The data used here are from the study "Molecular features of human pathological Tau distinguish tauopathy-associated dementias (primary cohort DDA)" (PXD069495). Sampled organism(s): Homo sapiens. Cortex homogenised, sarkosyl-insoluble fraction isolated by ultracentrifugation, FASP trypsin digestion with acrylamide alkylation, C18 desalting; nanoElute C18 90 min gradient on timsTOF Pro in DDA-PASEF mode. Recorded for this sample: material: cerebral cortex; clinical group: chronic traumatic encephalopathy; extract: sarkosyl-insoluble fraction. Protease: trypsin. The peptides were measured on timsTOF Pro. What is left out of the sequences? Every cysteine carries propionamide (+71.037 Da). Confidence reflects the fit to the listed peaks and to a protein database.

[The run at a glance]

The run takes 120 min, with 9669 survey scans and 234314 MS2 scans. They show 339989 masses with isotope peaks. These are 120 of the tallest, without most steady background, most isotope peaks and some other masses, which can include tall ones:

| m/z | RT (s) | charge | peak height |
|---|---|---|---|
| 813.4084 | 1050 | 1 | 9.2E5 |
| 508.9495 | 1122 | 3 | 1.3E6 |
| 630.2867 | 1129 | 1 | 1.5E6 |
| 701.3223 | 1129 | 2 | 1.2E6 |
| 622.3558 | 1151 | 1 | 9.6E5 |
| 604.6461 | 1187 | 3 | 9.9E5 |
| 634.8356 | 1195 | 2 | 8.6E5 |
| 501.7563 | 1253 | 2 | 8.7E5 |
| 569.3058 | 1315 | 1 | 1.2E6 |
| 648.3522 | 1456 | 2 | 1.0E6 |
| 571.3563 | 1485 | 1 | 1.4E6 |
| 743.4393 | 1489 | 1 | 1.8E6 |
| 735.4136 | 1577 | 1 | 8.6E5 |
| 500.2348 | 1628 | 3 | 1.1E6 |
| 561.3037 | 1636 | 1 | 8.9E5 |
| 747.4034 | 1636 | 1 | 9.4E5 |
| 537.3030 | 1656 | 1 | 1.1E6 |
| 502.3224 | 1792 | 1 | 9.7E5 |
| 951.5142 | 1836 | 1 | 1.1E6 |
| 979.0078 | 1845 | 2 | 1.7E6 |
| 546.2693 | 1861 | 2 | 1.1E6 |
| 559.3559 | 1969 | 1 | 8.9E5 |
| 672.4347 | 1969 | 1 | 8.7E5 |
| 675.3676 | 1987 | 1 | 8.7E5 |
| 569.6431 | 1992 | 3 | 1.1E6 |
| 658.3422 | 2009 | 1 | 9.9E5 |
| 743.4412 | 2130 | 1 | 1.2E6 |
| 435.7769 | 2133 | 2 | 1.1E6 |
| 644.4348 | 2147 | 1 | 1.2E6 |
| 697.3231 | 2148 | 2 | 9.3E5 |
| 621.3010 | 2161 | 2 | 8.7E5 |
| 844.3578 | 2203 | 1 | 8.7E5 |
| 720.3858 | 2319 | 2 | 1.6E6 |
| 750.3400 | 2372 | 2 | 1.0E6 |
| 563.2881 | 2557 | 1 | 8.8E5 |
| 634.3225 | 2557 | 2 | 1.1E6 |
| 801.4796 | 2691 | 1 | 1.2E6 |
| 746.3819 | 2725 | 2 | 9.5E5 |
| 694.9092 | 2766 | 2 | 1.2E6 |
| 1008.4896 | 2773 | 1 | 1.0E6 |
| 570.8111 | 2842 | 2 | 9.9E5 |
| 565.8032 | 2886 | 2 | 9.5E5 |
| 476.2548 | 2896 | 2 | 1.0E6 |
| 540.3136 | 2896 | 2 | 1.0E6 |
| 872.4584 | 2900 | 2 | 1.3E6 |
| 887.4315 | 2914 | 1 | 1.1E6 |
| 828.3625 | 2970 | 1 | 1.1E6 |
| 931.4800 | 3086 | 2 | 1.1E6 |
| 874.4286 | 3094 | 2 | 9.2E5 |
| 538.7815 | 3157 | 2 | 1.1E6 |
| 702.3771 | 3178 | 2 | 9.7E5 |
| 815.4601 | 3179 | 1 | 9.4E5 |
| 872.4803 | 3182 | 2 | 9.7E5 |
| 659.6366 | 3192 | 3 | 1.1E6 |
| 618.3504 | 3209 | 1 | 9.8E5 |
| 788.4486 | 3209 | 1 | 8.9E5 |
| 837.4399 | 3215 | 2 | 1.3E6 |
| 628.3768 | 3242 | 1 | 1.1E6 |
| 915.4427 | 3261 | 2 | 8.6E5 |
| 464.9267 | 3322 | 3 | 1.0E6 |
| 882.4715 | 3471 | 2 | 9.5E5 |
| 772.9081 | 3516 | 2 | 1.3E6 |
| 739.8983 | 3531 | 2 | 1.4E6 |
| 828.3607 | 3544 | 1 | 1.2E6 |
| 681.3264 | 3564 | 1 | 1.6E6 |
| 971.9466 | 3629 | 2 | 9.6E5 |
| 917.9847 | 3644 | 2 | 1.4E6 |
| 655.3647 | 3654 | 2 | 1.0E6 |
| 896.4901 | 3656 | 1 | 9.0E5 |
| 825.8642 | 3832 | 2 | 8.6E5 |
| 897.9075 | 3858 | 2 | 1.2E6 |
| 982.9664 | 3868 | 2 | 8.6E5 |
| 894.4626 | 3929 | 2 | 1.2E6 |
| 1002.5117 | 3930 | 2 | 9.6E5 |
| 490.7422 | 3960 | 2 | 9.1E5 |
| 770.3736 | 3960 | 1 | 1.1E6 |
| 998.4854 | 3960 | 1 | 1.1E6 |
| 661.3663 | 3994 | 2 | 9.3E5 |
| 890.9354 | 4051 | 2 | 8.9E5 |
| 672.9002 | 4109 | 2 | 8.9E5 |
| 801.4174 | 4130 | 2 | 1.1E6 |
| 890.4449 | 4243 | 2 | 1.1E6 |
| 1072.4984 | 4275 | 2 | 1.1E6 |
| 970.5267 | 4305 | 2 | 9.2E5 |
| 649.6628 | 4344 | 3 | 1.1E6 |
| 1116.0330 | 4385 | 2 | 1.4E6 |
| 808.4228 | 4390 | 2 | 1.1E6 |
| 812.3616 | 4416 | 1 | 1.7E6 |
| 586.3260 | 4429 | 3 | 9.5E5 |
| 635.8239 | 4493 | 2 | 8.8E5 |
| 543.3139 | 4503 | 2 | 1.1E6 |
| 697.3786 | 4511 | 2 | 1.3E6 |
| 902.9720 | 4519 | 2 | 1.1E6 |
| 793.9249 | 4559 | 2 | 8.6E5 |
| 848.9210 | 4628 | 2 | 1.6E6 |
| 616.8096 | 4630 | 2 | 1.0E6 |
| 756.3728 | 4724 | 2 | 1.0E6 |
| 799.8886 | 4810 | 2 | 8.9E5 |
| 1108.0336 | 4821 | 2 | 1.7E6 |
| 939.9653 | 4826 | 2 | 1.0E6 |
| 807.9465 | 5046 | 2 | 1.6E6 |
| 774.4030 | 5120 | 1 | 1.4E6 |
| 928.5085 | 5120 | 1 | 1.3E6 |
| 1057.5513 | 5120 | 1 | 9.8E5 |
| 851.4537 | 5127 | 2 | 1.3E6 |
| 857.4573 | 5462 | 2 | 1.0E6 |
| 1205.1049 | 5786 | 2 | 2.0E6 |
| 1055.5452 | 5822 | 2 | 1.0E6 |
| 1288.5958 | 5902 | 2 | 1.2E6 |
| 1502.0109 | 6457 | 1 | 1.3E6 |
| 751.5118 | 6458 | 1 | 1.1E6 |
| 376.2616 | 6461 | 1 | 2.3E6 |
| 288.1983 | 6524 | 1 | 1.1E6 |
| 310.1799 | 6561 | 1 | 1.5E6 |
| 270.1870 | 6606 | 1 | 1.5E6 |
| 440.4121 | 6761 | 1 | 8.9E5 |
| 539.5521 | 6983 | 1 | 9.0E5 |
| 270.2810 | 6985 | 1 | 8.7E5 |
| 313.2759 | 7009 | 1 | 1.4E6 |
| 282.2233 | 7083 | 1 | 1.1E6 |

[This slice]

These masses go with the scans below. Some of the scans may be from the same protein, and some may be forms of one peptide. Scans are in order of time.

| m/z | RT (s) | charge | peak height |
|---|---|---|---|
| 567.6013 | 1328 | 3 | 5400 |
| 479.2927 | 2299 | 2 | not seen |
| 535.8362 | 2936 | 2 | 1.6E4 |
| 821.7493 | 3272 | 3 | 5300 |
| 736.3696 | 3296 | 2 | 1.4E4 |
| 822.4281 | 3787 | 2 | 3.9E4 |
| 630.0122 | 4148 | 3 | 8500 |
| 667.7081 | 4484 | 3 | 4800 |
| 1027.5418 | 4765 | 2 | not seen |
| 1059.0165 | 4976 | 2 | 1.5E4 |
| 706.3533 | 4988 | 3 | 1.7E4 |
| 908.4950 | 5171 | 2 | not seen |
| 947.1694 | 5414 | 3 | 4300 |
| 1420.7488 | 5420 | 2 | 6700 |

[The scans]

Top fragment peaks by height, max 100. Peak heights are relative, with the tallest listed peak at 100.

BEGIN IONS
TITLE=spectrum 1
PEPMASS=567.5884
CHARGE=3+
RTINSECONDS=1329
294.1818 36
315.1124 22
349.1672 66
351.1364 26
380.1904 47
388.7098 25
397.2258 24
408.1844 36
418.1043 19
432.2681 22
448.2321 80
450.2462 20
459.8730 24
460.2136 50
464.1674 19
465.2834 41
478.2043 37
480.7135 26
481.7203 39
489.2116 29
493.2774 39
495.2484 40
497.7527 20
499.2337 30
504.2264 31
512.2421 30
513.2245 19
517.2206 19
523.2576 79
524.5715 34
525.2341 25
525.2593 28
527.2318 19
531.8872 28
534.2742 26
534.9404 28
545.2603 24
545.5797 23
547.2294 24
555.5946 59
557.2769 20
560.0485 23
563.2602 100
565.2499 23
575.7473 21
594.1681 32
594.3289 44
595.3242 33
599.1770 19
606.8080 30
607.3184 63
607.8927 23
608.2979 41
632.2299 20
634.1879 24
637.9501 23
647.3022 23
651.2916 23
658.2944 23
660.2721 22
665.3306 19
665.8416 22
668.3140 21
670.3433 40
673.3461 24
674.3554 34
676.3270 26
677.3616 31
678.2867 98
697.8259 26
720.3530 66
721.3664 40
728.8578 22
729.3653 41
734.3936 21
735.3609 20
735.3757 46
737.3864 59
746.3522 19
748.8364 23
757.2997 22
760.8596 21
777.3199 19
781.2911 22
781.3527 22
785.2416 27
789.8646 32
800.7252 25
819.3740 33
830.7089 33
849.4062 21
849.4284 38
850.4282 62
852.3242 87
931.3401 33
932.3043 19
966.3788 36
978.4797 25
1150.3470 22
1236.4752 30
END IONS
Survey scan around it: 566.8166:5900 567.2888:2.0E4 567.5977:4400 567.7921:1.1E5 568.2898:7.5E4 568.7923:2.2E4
Matches: {"LHEINQNCDDVCR": "firm, 99%"}
Peak identities: 349.17 -> y(2), 380.19 -> b(3), 448.23 -> y(3), 465.28 -> a(4), 493.28 -> b(4), 512.24 -> b(8)(2+), 545.26 -> y(4)-H2O, 563.26 -> y(4), 607.32 -> b(5), 660.27 -> y(5)-H2O, 678.29 -> y(5), 735.38 -> b(6), 849.43 -> b(7), 852.32 -> y(6), 966.38 -> y(7), 1236.48 -> b(10)-NH3

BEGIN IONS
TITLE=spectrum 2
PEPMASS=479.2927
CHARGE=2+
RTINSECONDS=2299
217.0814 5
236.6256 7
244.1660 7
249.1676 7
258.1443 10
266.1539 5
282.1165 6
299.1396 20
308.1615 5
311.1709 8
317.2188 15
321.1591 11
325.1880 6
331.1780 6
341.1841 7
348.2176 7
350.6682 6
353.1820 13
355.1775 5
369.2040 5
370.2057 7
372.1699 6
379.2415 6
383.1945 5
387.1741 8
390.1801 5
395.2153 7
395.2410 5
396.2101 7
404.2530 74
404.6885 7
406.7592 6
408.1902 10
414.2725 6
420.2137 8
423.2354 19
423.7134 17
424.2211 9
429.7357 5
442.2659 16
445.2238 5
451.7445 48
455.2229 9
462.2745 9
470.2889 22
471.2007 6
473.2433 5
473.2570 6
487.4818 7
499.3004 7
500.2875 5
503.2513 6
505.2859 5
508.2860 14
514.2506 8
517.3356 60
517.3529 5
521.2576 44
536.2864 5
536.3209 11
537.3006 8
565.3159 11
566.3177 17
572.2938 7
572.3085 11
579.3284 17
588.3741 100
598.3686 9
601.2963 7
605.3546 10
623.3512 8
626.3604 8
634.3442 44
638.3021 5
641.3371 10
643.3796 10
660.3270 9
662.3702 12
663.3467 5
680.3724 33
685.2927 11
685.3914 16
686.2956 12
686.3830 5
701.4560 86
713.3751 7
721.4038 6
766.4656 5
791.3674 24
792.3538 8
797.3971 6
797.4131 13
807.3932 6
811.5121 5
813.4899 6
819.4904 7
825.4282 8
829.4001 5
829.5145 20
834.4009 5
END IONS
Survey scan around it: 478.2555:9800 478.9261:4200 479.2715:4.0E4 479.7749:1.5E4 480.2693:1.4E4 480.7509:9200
Matches: {"QQLAISGLK": "firm, 99%"}
Peak identities: 258.14 -> ISG internal, 317.22 -> y(3), 353.18 -> b(3)-NH3, 370.21 -> b(3), 404.25 -> y(4), 423.24 -> b(4)-H2O, 424.22 -> b(4)-NH3, 470.29 -> p-H2O(2+), 517.34 -> y(5), 536.32 -> b(5)-H2O, 537.30 -> b(5)-NH3, 588.37 -> y(6), 623.35 -> b(6)-H2O, 680.37 -> b(7)-H2O, 701.46 -> y(7), 811.51 -> y(8)-H2O, 829.51 -> y(8)

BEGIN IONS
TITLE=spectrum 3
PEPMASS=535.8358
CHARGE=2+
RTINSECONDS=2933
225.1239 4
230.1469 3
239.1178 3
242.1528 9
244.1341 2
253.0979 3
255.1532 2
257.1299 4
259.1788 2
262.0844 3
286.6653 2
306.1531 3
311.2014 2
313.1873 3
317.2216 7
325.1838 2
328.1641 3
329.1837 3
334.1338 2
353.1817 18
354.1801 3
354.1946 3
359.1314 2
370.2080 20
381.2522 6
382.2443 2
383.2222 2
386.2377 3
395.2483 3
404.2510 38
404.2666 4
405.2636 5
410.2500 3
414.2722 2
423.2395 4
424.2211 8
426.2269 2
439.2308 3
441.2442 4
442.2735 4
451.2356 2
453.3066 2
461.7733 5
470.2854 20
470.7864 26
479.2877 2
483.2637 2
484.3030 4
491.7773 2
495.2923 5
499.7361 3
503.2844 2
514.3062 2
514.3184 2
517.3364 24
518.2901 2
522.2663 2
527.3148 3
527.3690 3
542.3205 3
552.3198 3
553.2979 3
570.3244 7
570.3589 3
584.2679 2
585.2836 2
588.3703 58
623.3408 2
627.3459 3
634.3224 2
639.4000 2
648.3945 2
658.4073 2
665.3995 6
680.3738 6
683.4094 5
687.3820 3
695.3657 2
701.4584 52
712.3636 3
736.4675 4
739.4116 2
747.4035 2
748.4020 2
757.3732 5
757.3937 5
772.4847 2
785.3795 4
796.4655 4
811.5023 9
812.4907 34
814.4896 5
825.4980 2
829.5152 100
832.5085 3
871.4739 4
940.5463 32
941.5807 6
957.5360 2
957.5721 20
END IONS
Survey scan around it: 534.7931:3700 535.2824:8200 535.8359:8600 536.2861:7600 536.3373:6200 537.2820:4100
Against scan 2, the neutral mass is about 113.09 Da heavier. Shared peaks include that scan's y(3), y(4), y(5), y(6), y(7) and y(8).
Matches: {"IQQLAISGLK": "firm, 99%"}
Peak identities: 225.12 -> b(2)-NH3, 242.15 -> b(2), 313.19 -> QLA internal, 317.22 -> y(3), 329.18 -> AISG internal, 353.18 -> b(3)-NH3, 370.21 -> b(3), 386.24 -> y(4)-H2O, 404.25 -> y(4), 441.24 -> QQLA internal, 470.29 -> y(9)-H2O(2+), 479.29 -> y(9)(2+), 517.34 -> y(5), 527.31 -> p-NH3(2+), 570.36 -> y(6)-H2O, 588.37 -> y(6), 701.46 -> y(7), 811.50 -> y(8)-H2O, 812.49 -> y(8)-NH3, 829.52 -> y(8), 940.55 -> y(9)-NH3, 957.57 -> y(9)

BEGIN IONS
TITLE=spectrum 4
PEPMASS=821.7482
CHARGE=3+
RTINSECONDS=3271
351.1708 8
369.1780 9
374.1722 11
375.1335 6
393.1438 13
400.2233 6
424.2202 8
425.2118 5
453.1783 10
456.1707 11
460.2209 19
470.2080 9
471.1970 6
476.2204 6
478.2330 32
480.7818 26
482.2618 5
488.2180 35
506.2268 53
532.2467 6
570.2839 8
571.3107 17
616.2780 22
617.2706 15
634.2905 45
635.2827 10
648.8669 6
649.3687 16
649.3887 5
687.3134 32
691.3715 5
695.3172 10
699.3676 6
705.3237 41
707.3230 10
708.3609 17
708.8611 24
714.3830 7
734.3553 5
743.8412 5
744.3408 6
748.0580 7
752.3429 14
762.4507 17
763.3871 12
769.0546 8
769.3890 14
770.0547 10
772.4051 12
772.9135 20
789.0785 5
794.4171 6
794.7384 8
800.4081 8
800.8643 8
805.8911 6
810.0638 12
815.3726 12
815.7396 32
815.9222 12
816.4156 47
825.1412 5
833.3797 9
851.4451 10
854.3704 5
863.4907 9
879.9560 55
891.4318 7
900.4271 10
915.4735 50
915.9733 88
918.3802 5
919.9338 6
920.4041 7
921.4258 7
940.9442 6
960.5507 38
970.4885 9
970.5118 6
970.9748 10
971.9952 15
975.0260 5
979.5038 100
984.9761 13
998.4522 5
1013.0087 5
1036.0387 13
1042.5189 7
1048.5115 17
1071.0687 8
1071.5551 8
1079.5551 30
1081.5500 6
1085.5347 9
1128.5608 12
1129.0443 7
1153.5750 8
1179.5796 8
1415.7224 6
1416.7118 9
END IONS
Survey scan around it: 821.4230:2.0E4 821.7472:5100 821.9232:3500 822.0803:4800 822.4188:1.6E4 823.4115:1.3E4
Matches: {"GTM(ox)SLQAGASKPDENPTINLQFK": "firm, 99%"}
Peak identities: 375.13 -> b(4)-H2O, 393.14 -> b(4), 456.17 -> PDEN internal, 476.22 -> M(ox)SLQ internal, 478.23 -> a(5), 480.78 -> y(8)(2+), 488.22 -> b(5)-H2O, 506.23 -> b(5), 570.28 -> b(6)-CH4SO, 616.28 -> b(6)-H2O, 617.27 -> b(6)-NH3, 634.29 -> b(6), 649.37 -> y(5), 687.31 -> b(7)-H2O, 695.32 -> b(14)(2+), 699.37 -> y(12)-H2O(2+), 705.32 -> b(7), 708.36 -> y(12)(2+), 708.86 -> y(12)(2+) 13C, 743.84 -> b(15)-NH3(2+), 744.34 -> b(8)-H2O, 752.34 -> b(15)(2+), 762.45 -> y(6), 769.05 -> y(21)(3+), 769.39 -> b(9)-CH4SO, 772.41 -> y(13)(2+), 772.91 -> y(13)(2+) 13C, 800.41 -> p-CH4SO(3+), 800.86 -> b(16)(2+), 815.37 -> b(9)-H2O, 815.74 -> p-H2O(3+), 815.92 -> y(14)(2+), 833.38 -> b(9), 851.45 -> y(15)(2+), 863.49 -> y(7), 879.96 -> y(16)(2+), 915.47 -> y(17)(2+), 915.97 -> y(17)(2+) 13C, 920.40 -> b(10), 960.55 -> y(8), 970.49 -> y(18)-H2O(2+), 970.97 -> y(18)-NH3(2+), 979.50 -> y(18)(2+), 1036.04 -> y(19)(2+), 1048.51 -> b(11), 1079.56 -> y(20)(2+), 1085.53 -> b(21)(2+), 1415.72 -> y(12)

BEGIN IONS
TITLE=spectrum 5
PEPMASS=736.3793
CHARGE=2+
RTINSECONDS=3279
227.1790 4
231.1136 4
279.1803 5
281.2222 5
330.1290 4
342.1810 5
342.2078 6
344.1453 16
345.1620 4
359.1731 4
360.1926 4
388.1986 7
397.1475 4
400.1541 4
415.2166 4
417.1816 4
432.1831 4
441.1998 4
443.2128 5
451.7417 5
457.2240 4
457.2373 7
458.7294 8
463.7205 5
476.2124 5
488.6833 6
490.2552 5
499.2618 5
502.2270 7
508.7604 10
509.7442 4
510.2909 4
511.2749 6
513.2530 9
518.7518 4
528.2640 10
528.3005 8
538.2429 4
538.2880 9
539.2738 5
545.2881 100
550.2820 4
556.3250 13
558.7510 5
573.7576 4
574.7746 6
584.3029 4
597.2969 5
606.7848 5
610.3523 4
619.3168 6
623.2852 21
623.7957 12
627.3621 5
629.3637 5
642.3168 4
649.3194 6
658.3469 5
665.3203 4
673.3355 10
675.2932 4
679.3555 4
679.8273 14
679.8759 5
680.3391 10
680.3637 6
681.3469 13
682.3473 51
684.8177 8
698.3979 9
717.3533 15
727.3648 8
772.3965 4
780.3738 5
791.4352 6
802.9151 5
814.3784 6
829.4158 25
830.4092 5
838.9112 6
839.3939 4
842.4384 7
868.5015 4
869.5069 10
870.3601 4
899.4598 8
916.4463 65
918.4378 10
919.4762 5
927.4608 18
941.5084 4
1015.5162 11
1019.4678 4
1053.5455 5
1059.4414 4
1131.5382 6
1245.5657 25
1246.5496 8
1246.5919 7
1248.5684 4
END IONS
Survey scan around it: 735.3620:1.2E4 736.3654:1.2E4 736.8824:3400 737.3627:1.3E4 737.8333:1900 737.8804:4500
Matches: {"LLDDVSFHPCVR": "firm, 99%"}
Peak identities: 227.18 -> b(2), 330.13 -> DDV internal, 342.21 -> b(3), 344.15 -> LDD internal, 415.22 -> y(6)(2+), 443.21 -> LDDV internal, 457.22 -> b(4), 458.73 -> y(7)(2+), 499.26 -> y(8)-H2O(2+), 528.26 -> y(4)-NH3, 538.29 -> b(5)-H2O, 545.29 -> y(4), 623.29 -> y(10)(2+), 649.32 -> b(11)(2+), 665.32 -> y(5)-NH3, 679.83 -> y(11)(2+), 682.35 -> y(5), 727.36 -> p-H2O(2+), 772.40 -> b(7)-H2O, 829.42 -> y(6), 899.46 -> a(8), 916.45 -> y(7), 927.46 -> b(8), 1015.52 -> y(8), 1245.57 -> y(10)

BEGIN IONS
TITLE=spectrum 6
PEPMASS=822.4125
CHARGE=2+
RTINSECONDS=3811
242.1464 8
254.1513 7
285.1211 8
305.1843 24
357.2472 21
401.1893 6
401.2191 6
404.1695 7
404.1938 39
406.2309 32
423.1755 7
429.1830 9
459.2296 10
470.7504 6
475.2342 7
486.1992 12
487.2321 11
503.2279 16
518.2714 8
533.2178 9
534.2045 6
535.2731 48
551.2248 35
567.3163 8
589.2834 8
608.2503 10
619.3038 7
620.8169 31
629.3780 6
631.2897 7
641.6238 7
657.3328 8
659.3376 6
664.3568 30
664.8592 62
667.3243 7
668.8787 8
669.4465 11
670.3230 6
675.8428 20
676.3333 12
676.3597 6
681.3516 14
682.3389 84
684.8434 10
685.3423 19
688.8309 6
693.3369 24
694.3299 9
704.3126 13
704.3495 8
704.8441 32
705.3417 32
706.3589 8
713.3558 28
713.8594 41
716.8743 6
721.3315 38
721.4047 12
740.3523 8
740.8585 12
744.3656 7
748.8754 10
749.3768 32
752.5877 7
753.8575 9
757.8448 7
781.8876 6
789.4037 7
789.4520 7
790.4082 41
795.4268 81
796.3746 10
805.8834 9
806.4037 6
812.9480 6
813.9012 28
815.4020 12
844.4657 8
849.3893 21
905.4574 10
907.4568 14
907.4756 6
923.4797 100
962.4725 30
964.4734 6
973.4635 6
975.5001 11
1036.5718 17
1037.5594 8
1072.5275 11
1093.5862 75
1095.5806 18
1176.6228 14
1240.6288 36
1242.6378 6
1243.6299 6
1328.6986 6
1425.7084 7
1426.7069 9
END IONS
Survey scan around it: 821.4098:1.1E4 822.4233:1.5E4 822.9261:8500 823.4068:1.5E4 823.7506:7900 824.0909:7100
Matches: {"FAGQM(ox)GIQLFETSAK": "firm, 99%"}
Peak identities: 305.18 -> y(3), 404.19 -> b(4), 406.23 -> y(4), 487.23 -> b(5)-CH4SO, 533.22 -> b(5)-H2O, 534.20 -> b(5)-NH3, 535.27 -> y(5), 551.22 -> b(5), 608.25 -> b(6), 620.82 -> y(11)(2+), 657.33 -> b(7)-CH4SO, 675.84 -> y(12)-H2O(2+), 676.33 -> y(12)-NH3(2+), 682.34 -> y(6), 684.84 -> y(12)(2+), 693.34 -> a(7), 704.31 -> b(7)-NH3, 704.35 -> y(13)-H2O(2+), 704.84 -> y(13)-NH3(2+), 705.34 -> y(13)-NH3(2+) 13C, 713.36 -> y(13)(2+), 713.86 -> y(13)(2+) 13C, 716.87 -> y(14)-CH4SO(2+), 721.33 -> b(7), 740.35 -> y(14)-NH3(2+), 740.86 -> y(14)-NH3(2+) 13C, 748.88 -> y(14)(2+), 790.41 -> p-CH4SO(2+), 795.43 -> y(7), 813.90 -> p-NH3(2+), 849.39 -> b(8), 905.46 -> y(8)-H2O, 923.48 -> y(8), 962.47 -> b(9), 1036.57 -> y(9), 1093.59 -> y(10), 1176.62 -> y(11)-CH4SO, 1240.63 -> y(11), 1425.71 -> y(13), 1426.71 -> y(13) 13C

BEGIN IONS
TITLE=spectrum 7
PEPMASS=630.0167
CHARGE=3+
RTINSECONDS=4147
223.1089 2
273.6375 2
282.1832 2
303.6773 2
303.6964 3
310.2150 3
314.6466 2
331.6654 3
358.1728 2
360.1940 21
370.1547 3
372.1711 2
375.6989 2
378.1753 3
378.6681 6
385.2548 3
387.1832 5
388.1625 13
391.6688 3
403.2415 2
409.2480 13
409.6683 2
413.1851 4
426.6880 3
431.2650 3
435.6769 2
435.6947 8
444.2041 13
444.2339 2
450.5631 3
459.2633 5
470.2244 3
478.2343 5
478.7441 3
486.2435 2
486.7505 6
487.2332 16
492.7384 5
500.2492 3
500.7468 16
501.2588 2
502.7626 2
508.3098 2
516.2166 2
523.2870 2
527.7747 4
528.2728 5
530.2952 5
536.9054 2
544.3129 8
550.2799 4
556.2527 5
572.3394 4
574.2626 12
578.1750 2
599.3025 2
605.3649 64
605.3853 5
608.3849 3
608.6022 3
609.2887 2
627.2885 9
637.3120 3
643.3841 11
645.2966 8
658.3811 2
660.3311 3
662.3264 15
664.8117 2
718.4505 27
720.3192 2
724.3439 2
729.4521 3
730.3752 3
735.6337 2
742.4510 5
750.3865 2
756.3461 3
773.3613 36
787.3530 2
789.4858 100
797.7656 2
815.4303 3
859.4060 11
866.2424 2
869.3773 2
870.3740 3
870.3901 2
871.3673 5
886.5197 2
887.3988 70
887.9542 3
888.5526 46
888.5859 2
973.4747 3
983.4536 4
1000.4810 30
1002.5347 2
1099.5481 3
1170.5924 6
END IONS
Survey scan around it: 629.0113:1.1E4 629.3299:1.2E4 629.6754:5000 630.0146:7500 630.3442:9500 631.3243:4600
Matches: {"SYHVSAQNLVAIPVYVK": "firm, 99%"}
Peak identities: 223.11 -> a(2), 282.18 -> AIP internal, 310.22 -> IPV internal, 360.19 -> PVY internal, 370.15 -> b(3)-H2O, 378.18 -> b(7)-H2O(2+), 378.67 -> b(7)-NH3(2+), 387.18 -> b(7)(2+), 388.16 -> b(3), 409.25 -> y(3), 435.69 -> b(8)-NH3(2+), 444.20 -> b(8)(2+), 459.26 -> PVYV internal, 487.23 -> b(4), 500.75 -> b(9)(2+), 508.31 -> y(4), 550.28 -> b(10)(2+), 556.25 -> b(5)-H2O, 574.26 -> b(5), 605.36 -> y(5), 627.29 -> b(6)-H2O, 645.30 -> b(6), 718.45 -> y(6), 773.36 -> b(7), 789.49 -> y(7), 859.41 -> a(8), 870.37 -> b(8)-NH3, 887.40 -> b(8), 888.55 -> y(8), 983.45 -> b(9)-NH3, 1000.48 -> b(9), 1099.55 -> b(10), 1170.59 -> b(11)

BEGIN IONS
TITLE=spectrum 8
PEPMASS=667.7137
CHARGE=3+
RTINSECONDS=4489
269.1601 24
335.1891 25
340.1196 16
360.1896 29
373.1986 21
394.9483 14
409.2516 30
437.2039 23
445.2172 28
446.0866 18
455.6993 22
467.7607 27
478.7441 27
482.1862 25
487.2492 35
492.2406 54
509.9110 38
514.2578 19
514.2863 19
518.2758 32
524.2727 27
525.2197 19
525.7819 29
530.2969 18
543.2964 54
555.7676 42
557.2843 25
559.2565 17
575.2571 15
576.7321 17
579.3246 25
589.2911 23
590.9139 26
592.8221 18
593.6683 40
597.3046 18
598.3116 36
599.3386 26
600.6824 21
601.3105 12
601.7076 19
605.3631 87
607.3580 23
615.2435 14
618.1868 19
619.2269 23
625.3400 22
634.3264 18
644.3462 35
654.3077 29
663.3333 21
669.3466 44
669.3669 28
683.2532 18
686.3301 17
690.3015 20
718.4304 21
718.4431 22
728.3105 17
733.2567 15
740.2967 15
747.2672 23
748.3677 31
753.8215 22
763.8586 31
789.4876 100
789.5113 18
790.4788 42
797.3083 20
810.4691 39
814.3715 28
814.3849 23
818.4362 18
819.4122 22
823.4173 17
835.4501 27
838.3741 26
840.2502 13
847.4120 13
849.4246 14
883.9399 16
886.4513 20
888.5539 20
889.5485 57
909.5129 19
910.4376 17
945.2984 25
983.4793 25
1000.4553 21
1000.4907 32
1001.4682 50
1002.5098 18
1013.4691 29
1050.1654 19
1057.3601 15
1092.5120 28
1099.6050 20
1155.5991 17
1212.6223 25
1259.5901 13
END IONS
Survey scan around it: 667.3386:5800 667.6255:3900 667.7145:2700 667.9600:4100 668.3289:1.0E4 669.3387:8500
Against scan 7, this peptide measures about 113.09 Da heavier. Recurring here: that scan's y(3), y(5), y(6), y(7) and y(8). Shifted by that mass, divided by the ion's charge: that scan's b(7) to 886.45 (b(8) here), b(8) to 1000.49 (b(9) here), b(9)(2+) to 557.28 (b(10)(2+) here), b(10) to 1212.62 (b(11) here).
Matches: {"LSYHVSAQNLVAIPVYVK": "fair, 65%", "none of these": "speculative, 35%"}
Peak identities: 360.19 -> PVY internal, 409.25 -> y(3), 492.24 -> b(9)-NH3(2+), 557.28 -> b(10)(2+), 598.31 -> b(11)-NH3(2+), 605.36 -> y(5), 669.35 -> b(6)-H2O, 718.44 -> y(6), 789.49 -> y(7), 810.47 -> y(15)-H2O(2+), 886.45 -> b(8), 888.55 -> y(8), 1000.49 -> b(9), 1212.62 -> b(11)

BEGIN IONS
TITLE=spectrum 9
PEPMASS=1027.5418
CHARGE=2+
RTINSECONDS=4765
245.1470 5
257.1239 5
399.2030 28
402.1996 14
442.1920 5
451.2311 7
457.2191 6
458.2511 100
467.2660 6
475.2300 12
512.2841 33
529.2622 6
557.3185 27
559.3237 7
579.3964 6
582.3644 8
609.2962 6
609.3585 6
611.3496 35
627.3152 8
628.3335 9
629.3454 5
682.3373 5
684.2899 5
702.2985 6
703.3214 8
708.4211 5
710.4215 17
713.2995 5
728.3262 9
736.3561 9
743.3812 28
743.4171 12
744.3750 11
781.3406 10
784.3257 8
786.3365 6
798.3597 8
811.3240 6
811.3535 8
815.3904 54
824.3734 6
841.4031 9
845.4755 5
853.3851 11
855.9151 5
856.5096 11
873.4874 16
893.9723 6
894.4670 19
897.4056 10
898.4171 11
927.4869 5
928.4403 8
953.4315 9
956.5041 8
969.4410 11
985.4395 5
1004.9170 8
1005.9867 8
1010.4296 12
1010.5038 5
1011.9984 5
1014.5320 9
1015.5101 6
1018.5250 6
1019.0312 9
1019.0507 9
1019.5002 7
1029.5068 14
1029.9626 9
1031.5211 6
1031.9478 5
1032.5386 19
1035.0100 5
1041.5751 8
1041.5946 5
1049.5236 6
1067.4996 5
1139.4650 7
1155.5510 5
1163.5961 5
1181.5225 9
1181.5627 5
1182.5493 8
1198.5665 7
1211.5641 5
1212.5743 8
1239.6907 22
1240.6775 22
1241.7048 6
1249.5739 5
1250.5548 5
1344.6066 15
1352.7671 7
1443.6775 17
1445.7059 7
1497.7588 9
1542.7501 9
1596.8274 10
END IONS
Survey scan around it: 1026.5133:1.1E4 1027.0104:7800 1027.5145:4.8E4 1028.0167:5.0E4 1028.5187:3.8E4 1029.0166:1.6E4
Matches: {"STNVGDQLPTGQLSVVPWR": "good, 90%"}
Peak identities: 402.20 -> b(4), 442.19 -> b(5)-NH3, 458.25 -> y(3), 512.28 -> y(9)-H2O(2+), 557.32 -> y(4), 611.35 -> y(11)-H2O(2+), 684.29 -> b(7)-H2O, 702.30 -> b(7), 743.42 -> y(6), 798.36 -> b(8)-NH3, 815.39 -> b(8), 856.51 -> y(7), 1018.53 -> p-H2O(2+), 1019.03 -> p-NH3(2+), 1041.58 -> y(9), 1181.56 -> b(12)-NH3, 1198.57 -> b(12), 1239.69 -> y(11), 1352.77 -> y(12), 1497.76 -> b(15), 1596.83 -> b(16)

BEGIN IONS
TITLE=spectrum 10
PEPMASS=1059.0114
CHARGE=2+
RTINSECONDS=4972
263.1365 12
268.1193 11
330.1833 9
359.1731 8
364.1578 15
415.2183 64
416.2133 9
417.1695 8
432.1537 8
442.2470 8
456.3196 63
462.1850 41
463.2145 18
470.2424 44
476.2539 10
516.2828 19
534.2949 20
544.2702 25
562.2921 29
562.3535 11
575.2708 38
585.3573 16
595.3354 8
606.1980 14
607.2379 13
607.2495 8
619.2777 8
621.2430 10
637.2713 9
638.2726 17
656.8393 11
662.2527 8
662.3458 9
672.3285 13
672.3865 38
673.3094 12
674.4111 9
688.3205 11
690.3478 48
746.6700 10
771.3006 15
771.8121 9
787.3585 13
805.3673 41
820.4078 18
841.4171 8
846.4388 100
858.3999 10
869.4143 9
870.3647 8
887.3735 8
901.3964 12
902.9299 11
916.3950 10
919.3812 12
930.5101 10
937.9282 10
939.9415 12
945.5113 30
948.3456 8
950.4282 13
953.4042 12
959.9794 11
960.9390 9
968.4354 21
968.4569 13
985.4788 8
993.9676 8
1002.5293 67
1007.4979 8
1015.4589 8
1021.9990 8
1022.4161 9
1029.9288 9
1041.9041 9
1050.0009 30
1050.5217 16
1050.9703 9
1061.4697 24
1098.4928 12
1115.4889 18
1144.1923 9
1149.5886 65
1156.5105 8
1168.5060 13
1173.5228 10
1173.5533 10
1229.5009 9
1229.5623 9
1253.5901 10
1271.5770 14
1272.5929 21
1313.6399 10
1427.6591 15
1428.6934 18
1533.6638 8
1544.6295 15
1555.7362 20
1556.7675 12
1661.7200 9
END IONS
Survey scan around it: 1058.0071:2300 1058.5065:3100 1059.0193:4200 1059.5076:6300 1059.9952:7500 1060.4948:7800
Matches: {"VVDTFQDYFGVCSEPVIK": "firm, 99%"}
Peak identities: 415.22 -> b(4), 456.32 -> y(4), 534.29 -> a(5), 544.27 -> b(5)-H2O, 562.29 -> b(5), 585.36 -> y(5), 656.84 -> y(11)(2+), 662.35 -> a(6), 672.33 -> b(6)-H2O, 672.39 -> y(6), 673.31 -> b(6)-NH3, 690.35 -> b(6), 787.36 -> b(7)-H2O, 805.37 -> b(7), 846.44 -> y(7), 945.51 -> y(8), 950.43 -> b(8)-H2O, 968.44 -> b(8), 1002.53 -> y(9), 1050.00 -> p-H2O(2+), 1050.52 -> p-NH3(2+), 1098.49 -> b(9)-NH3, 1115.49 -> b(9), 1149.59 -> y(10), 1253.59 -> b(11)-H2O, 1271.58 -> b(11), 1427.66 -> y(12), 1555.74 -> y(13), 1661.72 -> b(14)

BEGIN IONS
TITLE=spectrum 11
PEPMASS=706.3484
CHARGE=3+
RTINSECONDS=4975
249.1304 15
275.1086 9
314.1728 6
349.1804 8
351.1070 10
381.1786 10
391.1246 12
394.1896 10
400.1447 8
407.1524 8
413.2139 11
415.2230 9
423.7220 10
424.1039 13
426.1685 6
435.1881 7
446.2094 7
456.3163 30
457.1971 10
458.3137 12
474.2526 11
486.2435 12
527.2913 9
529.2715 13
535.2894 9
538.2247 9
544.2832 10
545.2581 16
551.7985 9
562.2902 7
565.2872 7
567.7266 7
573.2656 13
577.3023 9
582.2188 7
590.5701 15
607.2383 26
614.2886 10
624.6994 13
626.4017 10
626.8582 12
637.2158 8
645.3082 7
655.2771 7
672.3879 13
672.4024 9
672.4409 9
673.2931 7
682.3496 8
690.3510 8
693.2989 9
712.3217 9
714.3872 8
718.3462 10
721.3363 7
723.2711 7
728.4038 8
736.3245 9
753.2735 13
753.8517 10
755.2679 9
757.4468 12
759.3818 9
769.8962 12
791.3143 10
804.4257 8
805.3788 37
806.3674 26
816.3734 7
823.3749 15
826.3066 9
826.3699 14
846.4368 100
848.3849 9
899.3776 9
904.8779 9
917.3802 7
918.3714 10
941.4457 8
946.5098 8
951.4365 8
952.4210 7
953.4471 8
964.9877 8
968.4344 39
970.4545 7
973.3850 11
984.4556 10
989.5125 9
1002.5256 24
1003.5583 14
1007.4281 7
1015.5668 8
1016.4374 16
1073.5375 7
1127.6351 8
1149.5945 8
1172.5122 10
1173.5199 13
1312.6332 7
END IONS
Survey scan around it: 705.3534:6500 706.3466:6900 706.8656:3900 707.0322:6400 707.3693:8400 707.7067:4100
The same neutral mass as scan 10, at another charge and at about the same time. Shared peaks include scan 10's b(6), b(7), b(8), y(4), y(6), y(7), y(9) and y(10).
Matches: {"VVDTFQDYFGVCSEPVIK": "firm, 99%"}
Peak identities: 314.17 -> b(3), 391.12 -> CSE internal, 407.15 -> QDY internal, 415.22 -> b(4), 423.72 -> y(7)(2+), 456.32 -> y(4), 544.28 -> b(5)-H2O, 562.29 -> b(5), 672.39 -> y(6), 690.35 -> b(6), 805.38 -> b(7), 846.44 -> y(7), 951.44 -> y(16)-NH3(2+), 968.43 -> b(8), 1002.53 -> y(9), 1149.59 -> y(10), 1172.51 -> b(10), 1173.52 -> b(10) 13C

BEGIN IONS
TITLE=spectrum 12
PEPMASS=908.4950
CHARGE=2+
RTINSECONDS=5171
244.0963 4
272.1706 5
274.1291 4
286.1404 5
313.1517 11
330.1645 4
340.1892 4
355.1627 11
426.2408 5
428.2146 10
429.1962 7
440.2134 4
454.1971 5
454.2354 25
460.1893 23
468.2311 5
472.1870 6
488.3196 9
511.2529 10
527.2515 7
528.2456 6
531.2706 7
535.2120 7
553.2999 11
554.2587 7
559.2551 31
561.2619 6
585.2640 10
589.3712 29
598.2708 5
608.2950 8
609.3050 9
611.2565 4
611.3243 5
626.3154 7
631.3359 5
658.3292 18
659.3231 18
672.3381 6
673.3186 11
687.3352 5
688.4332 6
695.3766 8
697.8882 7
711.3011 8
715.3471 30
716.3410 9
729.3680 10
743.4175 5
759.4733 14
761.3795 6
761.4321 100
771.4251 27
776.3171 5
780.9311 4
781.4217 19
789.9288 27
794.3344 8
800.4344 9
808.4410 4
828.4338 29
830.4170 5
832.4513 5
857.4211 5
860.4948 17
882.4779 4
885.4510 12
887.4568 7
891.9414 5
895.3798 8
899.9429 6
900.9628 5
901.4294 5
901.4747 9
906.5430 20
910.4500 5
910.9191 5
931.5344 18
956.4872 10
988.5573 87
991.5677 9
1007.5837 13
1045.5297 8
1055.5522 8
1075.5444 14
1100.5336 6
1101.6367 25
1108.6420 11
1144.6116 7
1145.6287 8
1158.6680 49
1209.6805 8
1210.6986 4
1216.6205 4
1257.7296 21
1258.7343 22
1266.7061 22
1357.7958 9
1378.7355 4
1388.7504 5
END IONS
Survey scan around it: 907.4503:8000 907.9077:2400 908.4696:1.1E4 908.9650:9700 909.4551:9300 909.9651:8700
Matches: {"ADVCVVGIGAVPATGFLR": "firm, 99%"}
Peak identities: 286.14 -> b(3), 460.19 -> b(4), 559.26 -> b(5), 658.33 -> b(6), 715.35 -> b(7), 743.42 -> y(7)-H2O, 761.43 -> y(7), 800.43 -> a(8), 828.43 -> b(8), 860.49 -> y(8), 885.45 -> b(9), 931.53 -> y(9), 956.49 -> b(10), 988.56 -> y(10), 1055.55 -> b(11), 1101.64 -> y(11), 1158.67 -> y(12), 1257.73 -> y(13), 1258.73 -> y(13) 13C

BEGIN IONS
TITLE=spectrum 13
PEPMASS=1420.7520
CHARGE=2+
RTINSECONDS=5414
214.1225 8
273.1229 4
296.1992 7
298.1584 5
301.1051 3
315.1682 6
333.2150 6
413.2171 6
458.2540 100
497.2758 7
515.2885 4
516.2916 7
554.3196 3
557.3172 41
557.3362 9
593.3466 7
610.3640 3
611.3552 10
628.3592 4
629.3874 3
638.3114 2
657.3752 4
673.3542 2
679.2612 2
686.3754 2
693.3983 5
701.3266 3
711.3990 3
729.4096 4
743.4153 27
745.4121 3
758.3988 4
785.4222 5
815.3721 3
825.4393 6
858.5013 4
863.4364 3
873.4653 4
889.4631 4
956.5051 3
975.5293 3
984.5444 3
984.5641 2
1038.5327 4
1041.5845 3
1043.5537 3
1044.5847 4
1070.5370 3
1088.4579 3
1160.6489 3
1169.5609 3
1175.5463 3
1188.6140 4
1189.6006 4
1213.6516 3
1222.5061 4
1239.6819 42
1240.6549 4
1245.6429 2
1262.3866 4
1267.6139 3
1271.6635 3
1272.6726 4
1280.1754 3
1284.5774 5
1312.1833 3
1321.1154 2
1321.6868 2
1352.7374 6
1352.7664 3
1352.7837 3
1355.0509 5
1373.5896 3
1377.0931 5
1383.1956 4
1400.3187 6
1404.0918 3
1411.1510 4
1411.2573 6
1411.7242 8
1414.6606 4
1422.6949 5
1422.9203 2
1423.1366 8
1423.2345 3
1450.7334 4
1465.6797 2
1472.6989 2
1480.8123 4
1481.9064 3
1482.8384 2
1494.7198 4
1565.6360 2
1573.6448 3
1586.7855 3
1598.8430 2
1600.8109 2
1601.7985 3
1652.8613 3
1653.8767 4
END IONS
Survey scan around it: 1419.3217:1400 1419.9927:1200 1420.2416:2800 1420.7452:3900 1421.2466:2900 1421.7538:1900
Relative to scan 9, the neutral mass is about 786.42 Da heavier. Shared peaks include that scan's y(3), y(4), y(6), y(9), y(11) and y(12). Shifted by that mass: scan 9's b(4) to 1188.61 (b(12) here), b(8) to 1601.80 (b(16) here).
Matches: {"TVVNTITGSTN(deam)VGDQLPTGQLSVVPWR": "tentative, 55%", "TVVNTITGSTNVGDQLPTGQLSVVPWR as its M+1 isotope": "speculative, 35%"}
The extra dalton could be deamidation or an isotope peak.
Peak identities (first sequence): 315.17 -> VNT internal, 458.25 -> y(3), 497.28 -> b(5)-H2O, 515.29 -> b(5), 557.32 -> y(4), 610.36 -> b(6)-H2O, 628.36 -> b(6), 711.40 -> b(7)-H2O, 729.41 -> b(7), 743.42 -> y(6), 873.47 -> b(9), 956.51 -> b(10)-H2O, 984.56 -> y(8), 1041.58 -> y(9), 1188.61 -> b(12), 1239.68 -> y(11), 1245.64 -> b(13), 1312.18 -> y(25)-NH3(2+), 1352.77 -> y(12), 1411.72 -> p-H2O(2+), 1480.81 -> y(13), 1601.80 -> b(16), 1652.86 -> y(15), 1653.88 -> y(15) 13C

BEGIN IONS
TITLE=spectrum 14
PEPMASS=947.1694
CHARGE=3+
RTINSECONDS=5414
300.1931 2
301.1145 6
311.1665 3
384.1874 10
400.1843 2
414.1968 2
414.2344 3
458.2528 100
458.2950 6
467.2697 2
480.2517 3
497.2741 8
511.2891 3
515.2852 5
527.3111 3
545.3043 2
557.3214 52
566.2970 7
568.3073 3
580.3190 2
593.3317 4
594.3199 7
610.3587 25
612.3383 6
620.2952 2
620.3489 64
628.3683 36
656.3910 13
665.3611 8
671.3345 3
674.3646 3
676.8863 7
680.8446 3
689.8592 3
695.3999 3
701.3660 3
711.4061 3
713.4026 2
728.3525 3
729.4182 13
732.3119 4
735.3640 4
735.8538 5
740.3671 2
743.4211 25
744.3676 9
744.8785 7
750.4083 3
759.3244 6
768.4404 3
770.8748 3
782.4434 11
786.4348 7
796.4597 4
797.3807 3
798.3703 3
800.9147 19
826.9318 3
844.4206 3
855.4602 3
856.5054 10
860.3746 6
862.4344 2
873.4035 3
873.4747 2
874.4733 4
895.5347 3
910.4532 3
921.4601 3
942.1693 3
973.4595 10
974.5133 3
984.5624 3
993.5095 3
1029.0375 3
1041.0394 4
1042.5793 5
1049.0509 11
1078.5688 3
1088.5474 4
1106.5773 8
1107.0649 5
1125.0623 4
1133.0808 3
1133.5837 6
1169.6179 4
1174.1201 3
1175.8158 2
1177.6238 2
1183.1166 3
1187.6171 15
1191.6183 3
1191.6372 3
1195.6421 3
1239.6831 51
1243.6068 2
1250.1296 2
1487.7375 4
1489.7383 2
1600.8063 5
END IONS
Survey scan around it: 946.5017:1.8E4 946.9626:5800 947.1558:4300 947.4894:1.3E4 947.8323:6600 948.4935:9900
Relative to scan 9, the neutral mass is about 785.42 Da heavier. The peaks in common include that scan's y(3), y(4), y(6), y(7) and y(11). Shifted by that mass: scan 9's b(4) to 1187.62 (b(12) here), b(7) to 1487.74 (b(15) here), b(8) to 1600.81 (b(16) here).
Matches: {"TVVNTITGSTNVGDQLPTGQLSVVPWR": "firm, 99%"}
Peak identities: 300.19 -> b(3), 301.11 -> GDQ internal, 384.19 -> PTGQ internal, 400.18 -> VGDQ internal, 414.20 -> GDQL internal, 414.23 -> b(4), 458.25 -> y(3), 497.27 -> b(5)-H2O, 515.29 -> b(5), 557.32 -> y(4), 610.36 -> b(6)-H2O, 620.35 -> y(11)(2+), 628.37 -> b(6), 656.39 -> y(5), 676.89 -> y(12)(2+), 711.41 -> b(7)-H2O, 729.42 -> b(7), 743.42 -> y(6), 786.43 -> b(8), 826.93 -> y(15)(2+), 855.46 -> b(9)-H2O, 856.51 -> y(7), 873.47 -> b(9), 974.51 -> b(10), 984.56 -> y(8), 1088.55 -> b(11), 1106.58 -> y(21)(2+), 1169.62 -> b(12)-H2O, 1187.62 -> b(12), 1239.68 -> y(11), 1487.74 -> b(15), 1600.81 -> b(16)

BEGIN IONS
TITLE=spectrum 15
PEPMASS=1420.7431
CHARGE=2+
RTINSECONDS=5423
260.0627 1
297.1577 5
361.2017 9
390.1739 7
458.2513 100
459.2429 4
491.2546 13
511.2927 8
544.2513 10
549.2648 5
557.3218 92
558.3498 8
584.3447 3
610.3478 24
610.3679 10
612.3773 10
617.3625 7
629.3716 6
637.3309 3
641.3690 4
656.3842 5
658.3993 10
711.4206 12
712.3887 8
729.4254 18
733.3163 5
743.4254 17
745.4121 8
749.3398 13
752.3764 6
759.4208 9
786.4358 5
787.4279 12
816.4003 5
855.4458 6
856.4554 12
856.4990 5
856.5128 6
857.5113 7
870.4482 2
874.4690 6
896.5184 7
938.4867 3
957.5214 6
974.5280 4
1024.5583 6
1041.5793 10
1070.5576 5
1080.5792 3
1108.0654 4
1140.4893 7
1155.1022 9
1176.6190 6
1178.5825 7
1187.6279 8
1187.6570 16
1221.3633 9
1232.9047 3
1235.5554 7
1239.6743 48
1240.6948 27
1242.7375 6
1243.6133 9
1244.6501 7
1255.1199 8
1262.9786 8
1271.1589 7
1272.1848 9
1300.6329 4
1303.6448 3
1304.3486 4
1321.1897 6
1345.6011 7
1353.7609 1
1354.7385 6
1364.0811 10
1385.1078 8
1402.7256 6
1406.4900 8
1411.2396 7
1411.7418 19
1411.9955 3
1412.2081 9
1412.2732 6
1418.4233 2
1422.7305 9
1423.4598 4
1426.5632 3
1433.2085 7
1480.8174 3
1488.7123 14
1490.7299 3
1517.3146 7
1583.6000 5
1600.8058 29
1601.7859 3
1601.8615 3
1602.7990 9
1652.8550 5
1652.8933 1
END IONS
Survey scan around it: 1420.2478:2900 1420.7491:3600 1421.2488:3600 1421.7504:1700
Matches: {"TVVNTITGSTNVGDQLPTGQLSVVPWR as its M+1 isotope": "tentative, 60%", "TVVNTITGSTNVGDQ(deam)LPTGQLSVVPWR": "speculative, 15%", "TVVNTITGSTN(deam)VGDQLPTGQLSVVPWR": "speculative, 5%", "none of these": "speculative, 20%"}
Peak identities (first sequence): 361.20 -> y(2), 458.25 -> y(3), 557.32 -> y(4), 610.35 -> b(6)-H2O, 656.38 -> y(5), 712.39 -> b(7)-NH3, 729.43 -> b(7), 743.43 -> y(6), 786.44 -> b(8), 855.45 -> b(9)-H2O, 856.46 -> b(9)-NH3, 856.50 -> y(7), 974.53 -> b(10), 1024.56 -> y(9)-NH3, 1041.58 -> y(9), 1070.56 -> b(11)-H2O, 1187.63 -> b(12), 1239.67 -> y(11), 1244.65 -> b(13), 1411.24 -> p-H2O(2+), 1411.74 -> p-NH3(2+), 1480.82 -> y(13), 1600.81 -> b(16), 1652.89 -> y(15)

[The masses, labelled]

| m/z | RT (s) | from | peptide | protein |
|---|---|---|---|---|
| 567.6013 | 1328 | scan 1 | LHEINQNCDDVCR | RAB35 |
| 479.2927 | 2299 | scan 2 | QQLAISGLK | AP3M2 (or a close relative) |
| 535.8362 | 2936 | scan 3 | IQQLAISGLK | AP3M2 (or a close relative) |
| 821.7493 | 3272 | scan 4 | GTM(ox)SLQAGASKPDENPTINLQFK | AP3M2 |
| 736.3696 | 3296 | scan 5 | LLDDVSFHPCVR | AP3M2 |
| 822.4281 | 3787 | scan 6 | FAGQM(ox)GIQLFETSAK | RAB35 |
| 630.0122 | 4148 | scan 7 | SYHVSAQNLVAIPVYVK | AP3M2 |
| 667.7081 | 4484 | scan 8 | LSYHVSAQNLVAIPVYVK (uncertain) | AP3M2, if the peptide is right |
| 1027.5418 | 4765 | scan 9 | STNVGDQLPTGQLSVVPWR | AP3M2 |
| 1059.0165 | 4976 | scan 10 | VVDTFQDYFGVCSEPVIK | AP3M2 |
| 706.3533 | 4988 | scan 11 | VVDTFQDYFGVCSEPVIK | AP3M2 |
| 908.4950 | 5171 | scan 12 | ADVCVVGIGAVPATGFLR | AIFM3 |
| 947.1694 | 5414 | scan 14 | TVVNTITGSTNVGDQLPTGQLSVVPWR | AP3M2 |
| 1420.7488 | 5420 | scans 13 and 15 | TVVNTITGSTNVGDQLPTGQLSVVPWR as its M+1 isotope (uncertain) | AP3M2, if the peptide is right |

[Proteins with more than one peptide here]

- Scans 1 and 6: 2 peptides of Ras-related protein Rab-35 (RAB35, Q15286). These scans cover residues 103-115 and 138-152 of its 201 residues.
- Scans 2, 3, 4, 5, 7, 9, 10, 11, 13 and 14: 8 peptides of AP-3 complex subunit mu-2 (AP3M2, P53677). These scans cover residues 86-103, 142-168, 227-238, 261-277 and 356-388 of its 418 residues. 2 of the peptides could also come from a close relative. Scans 8 and 15 may belong here too.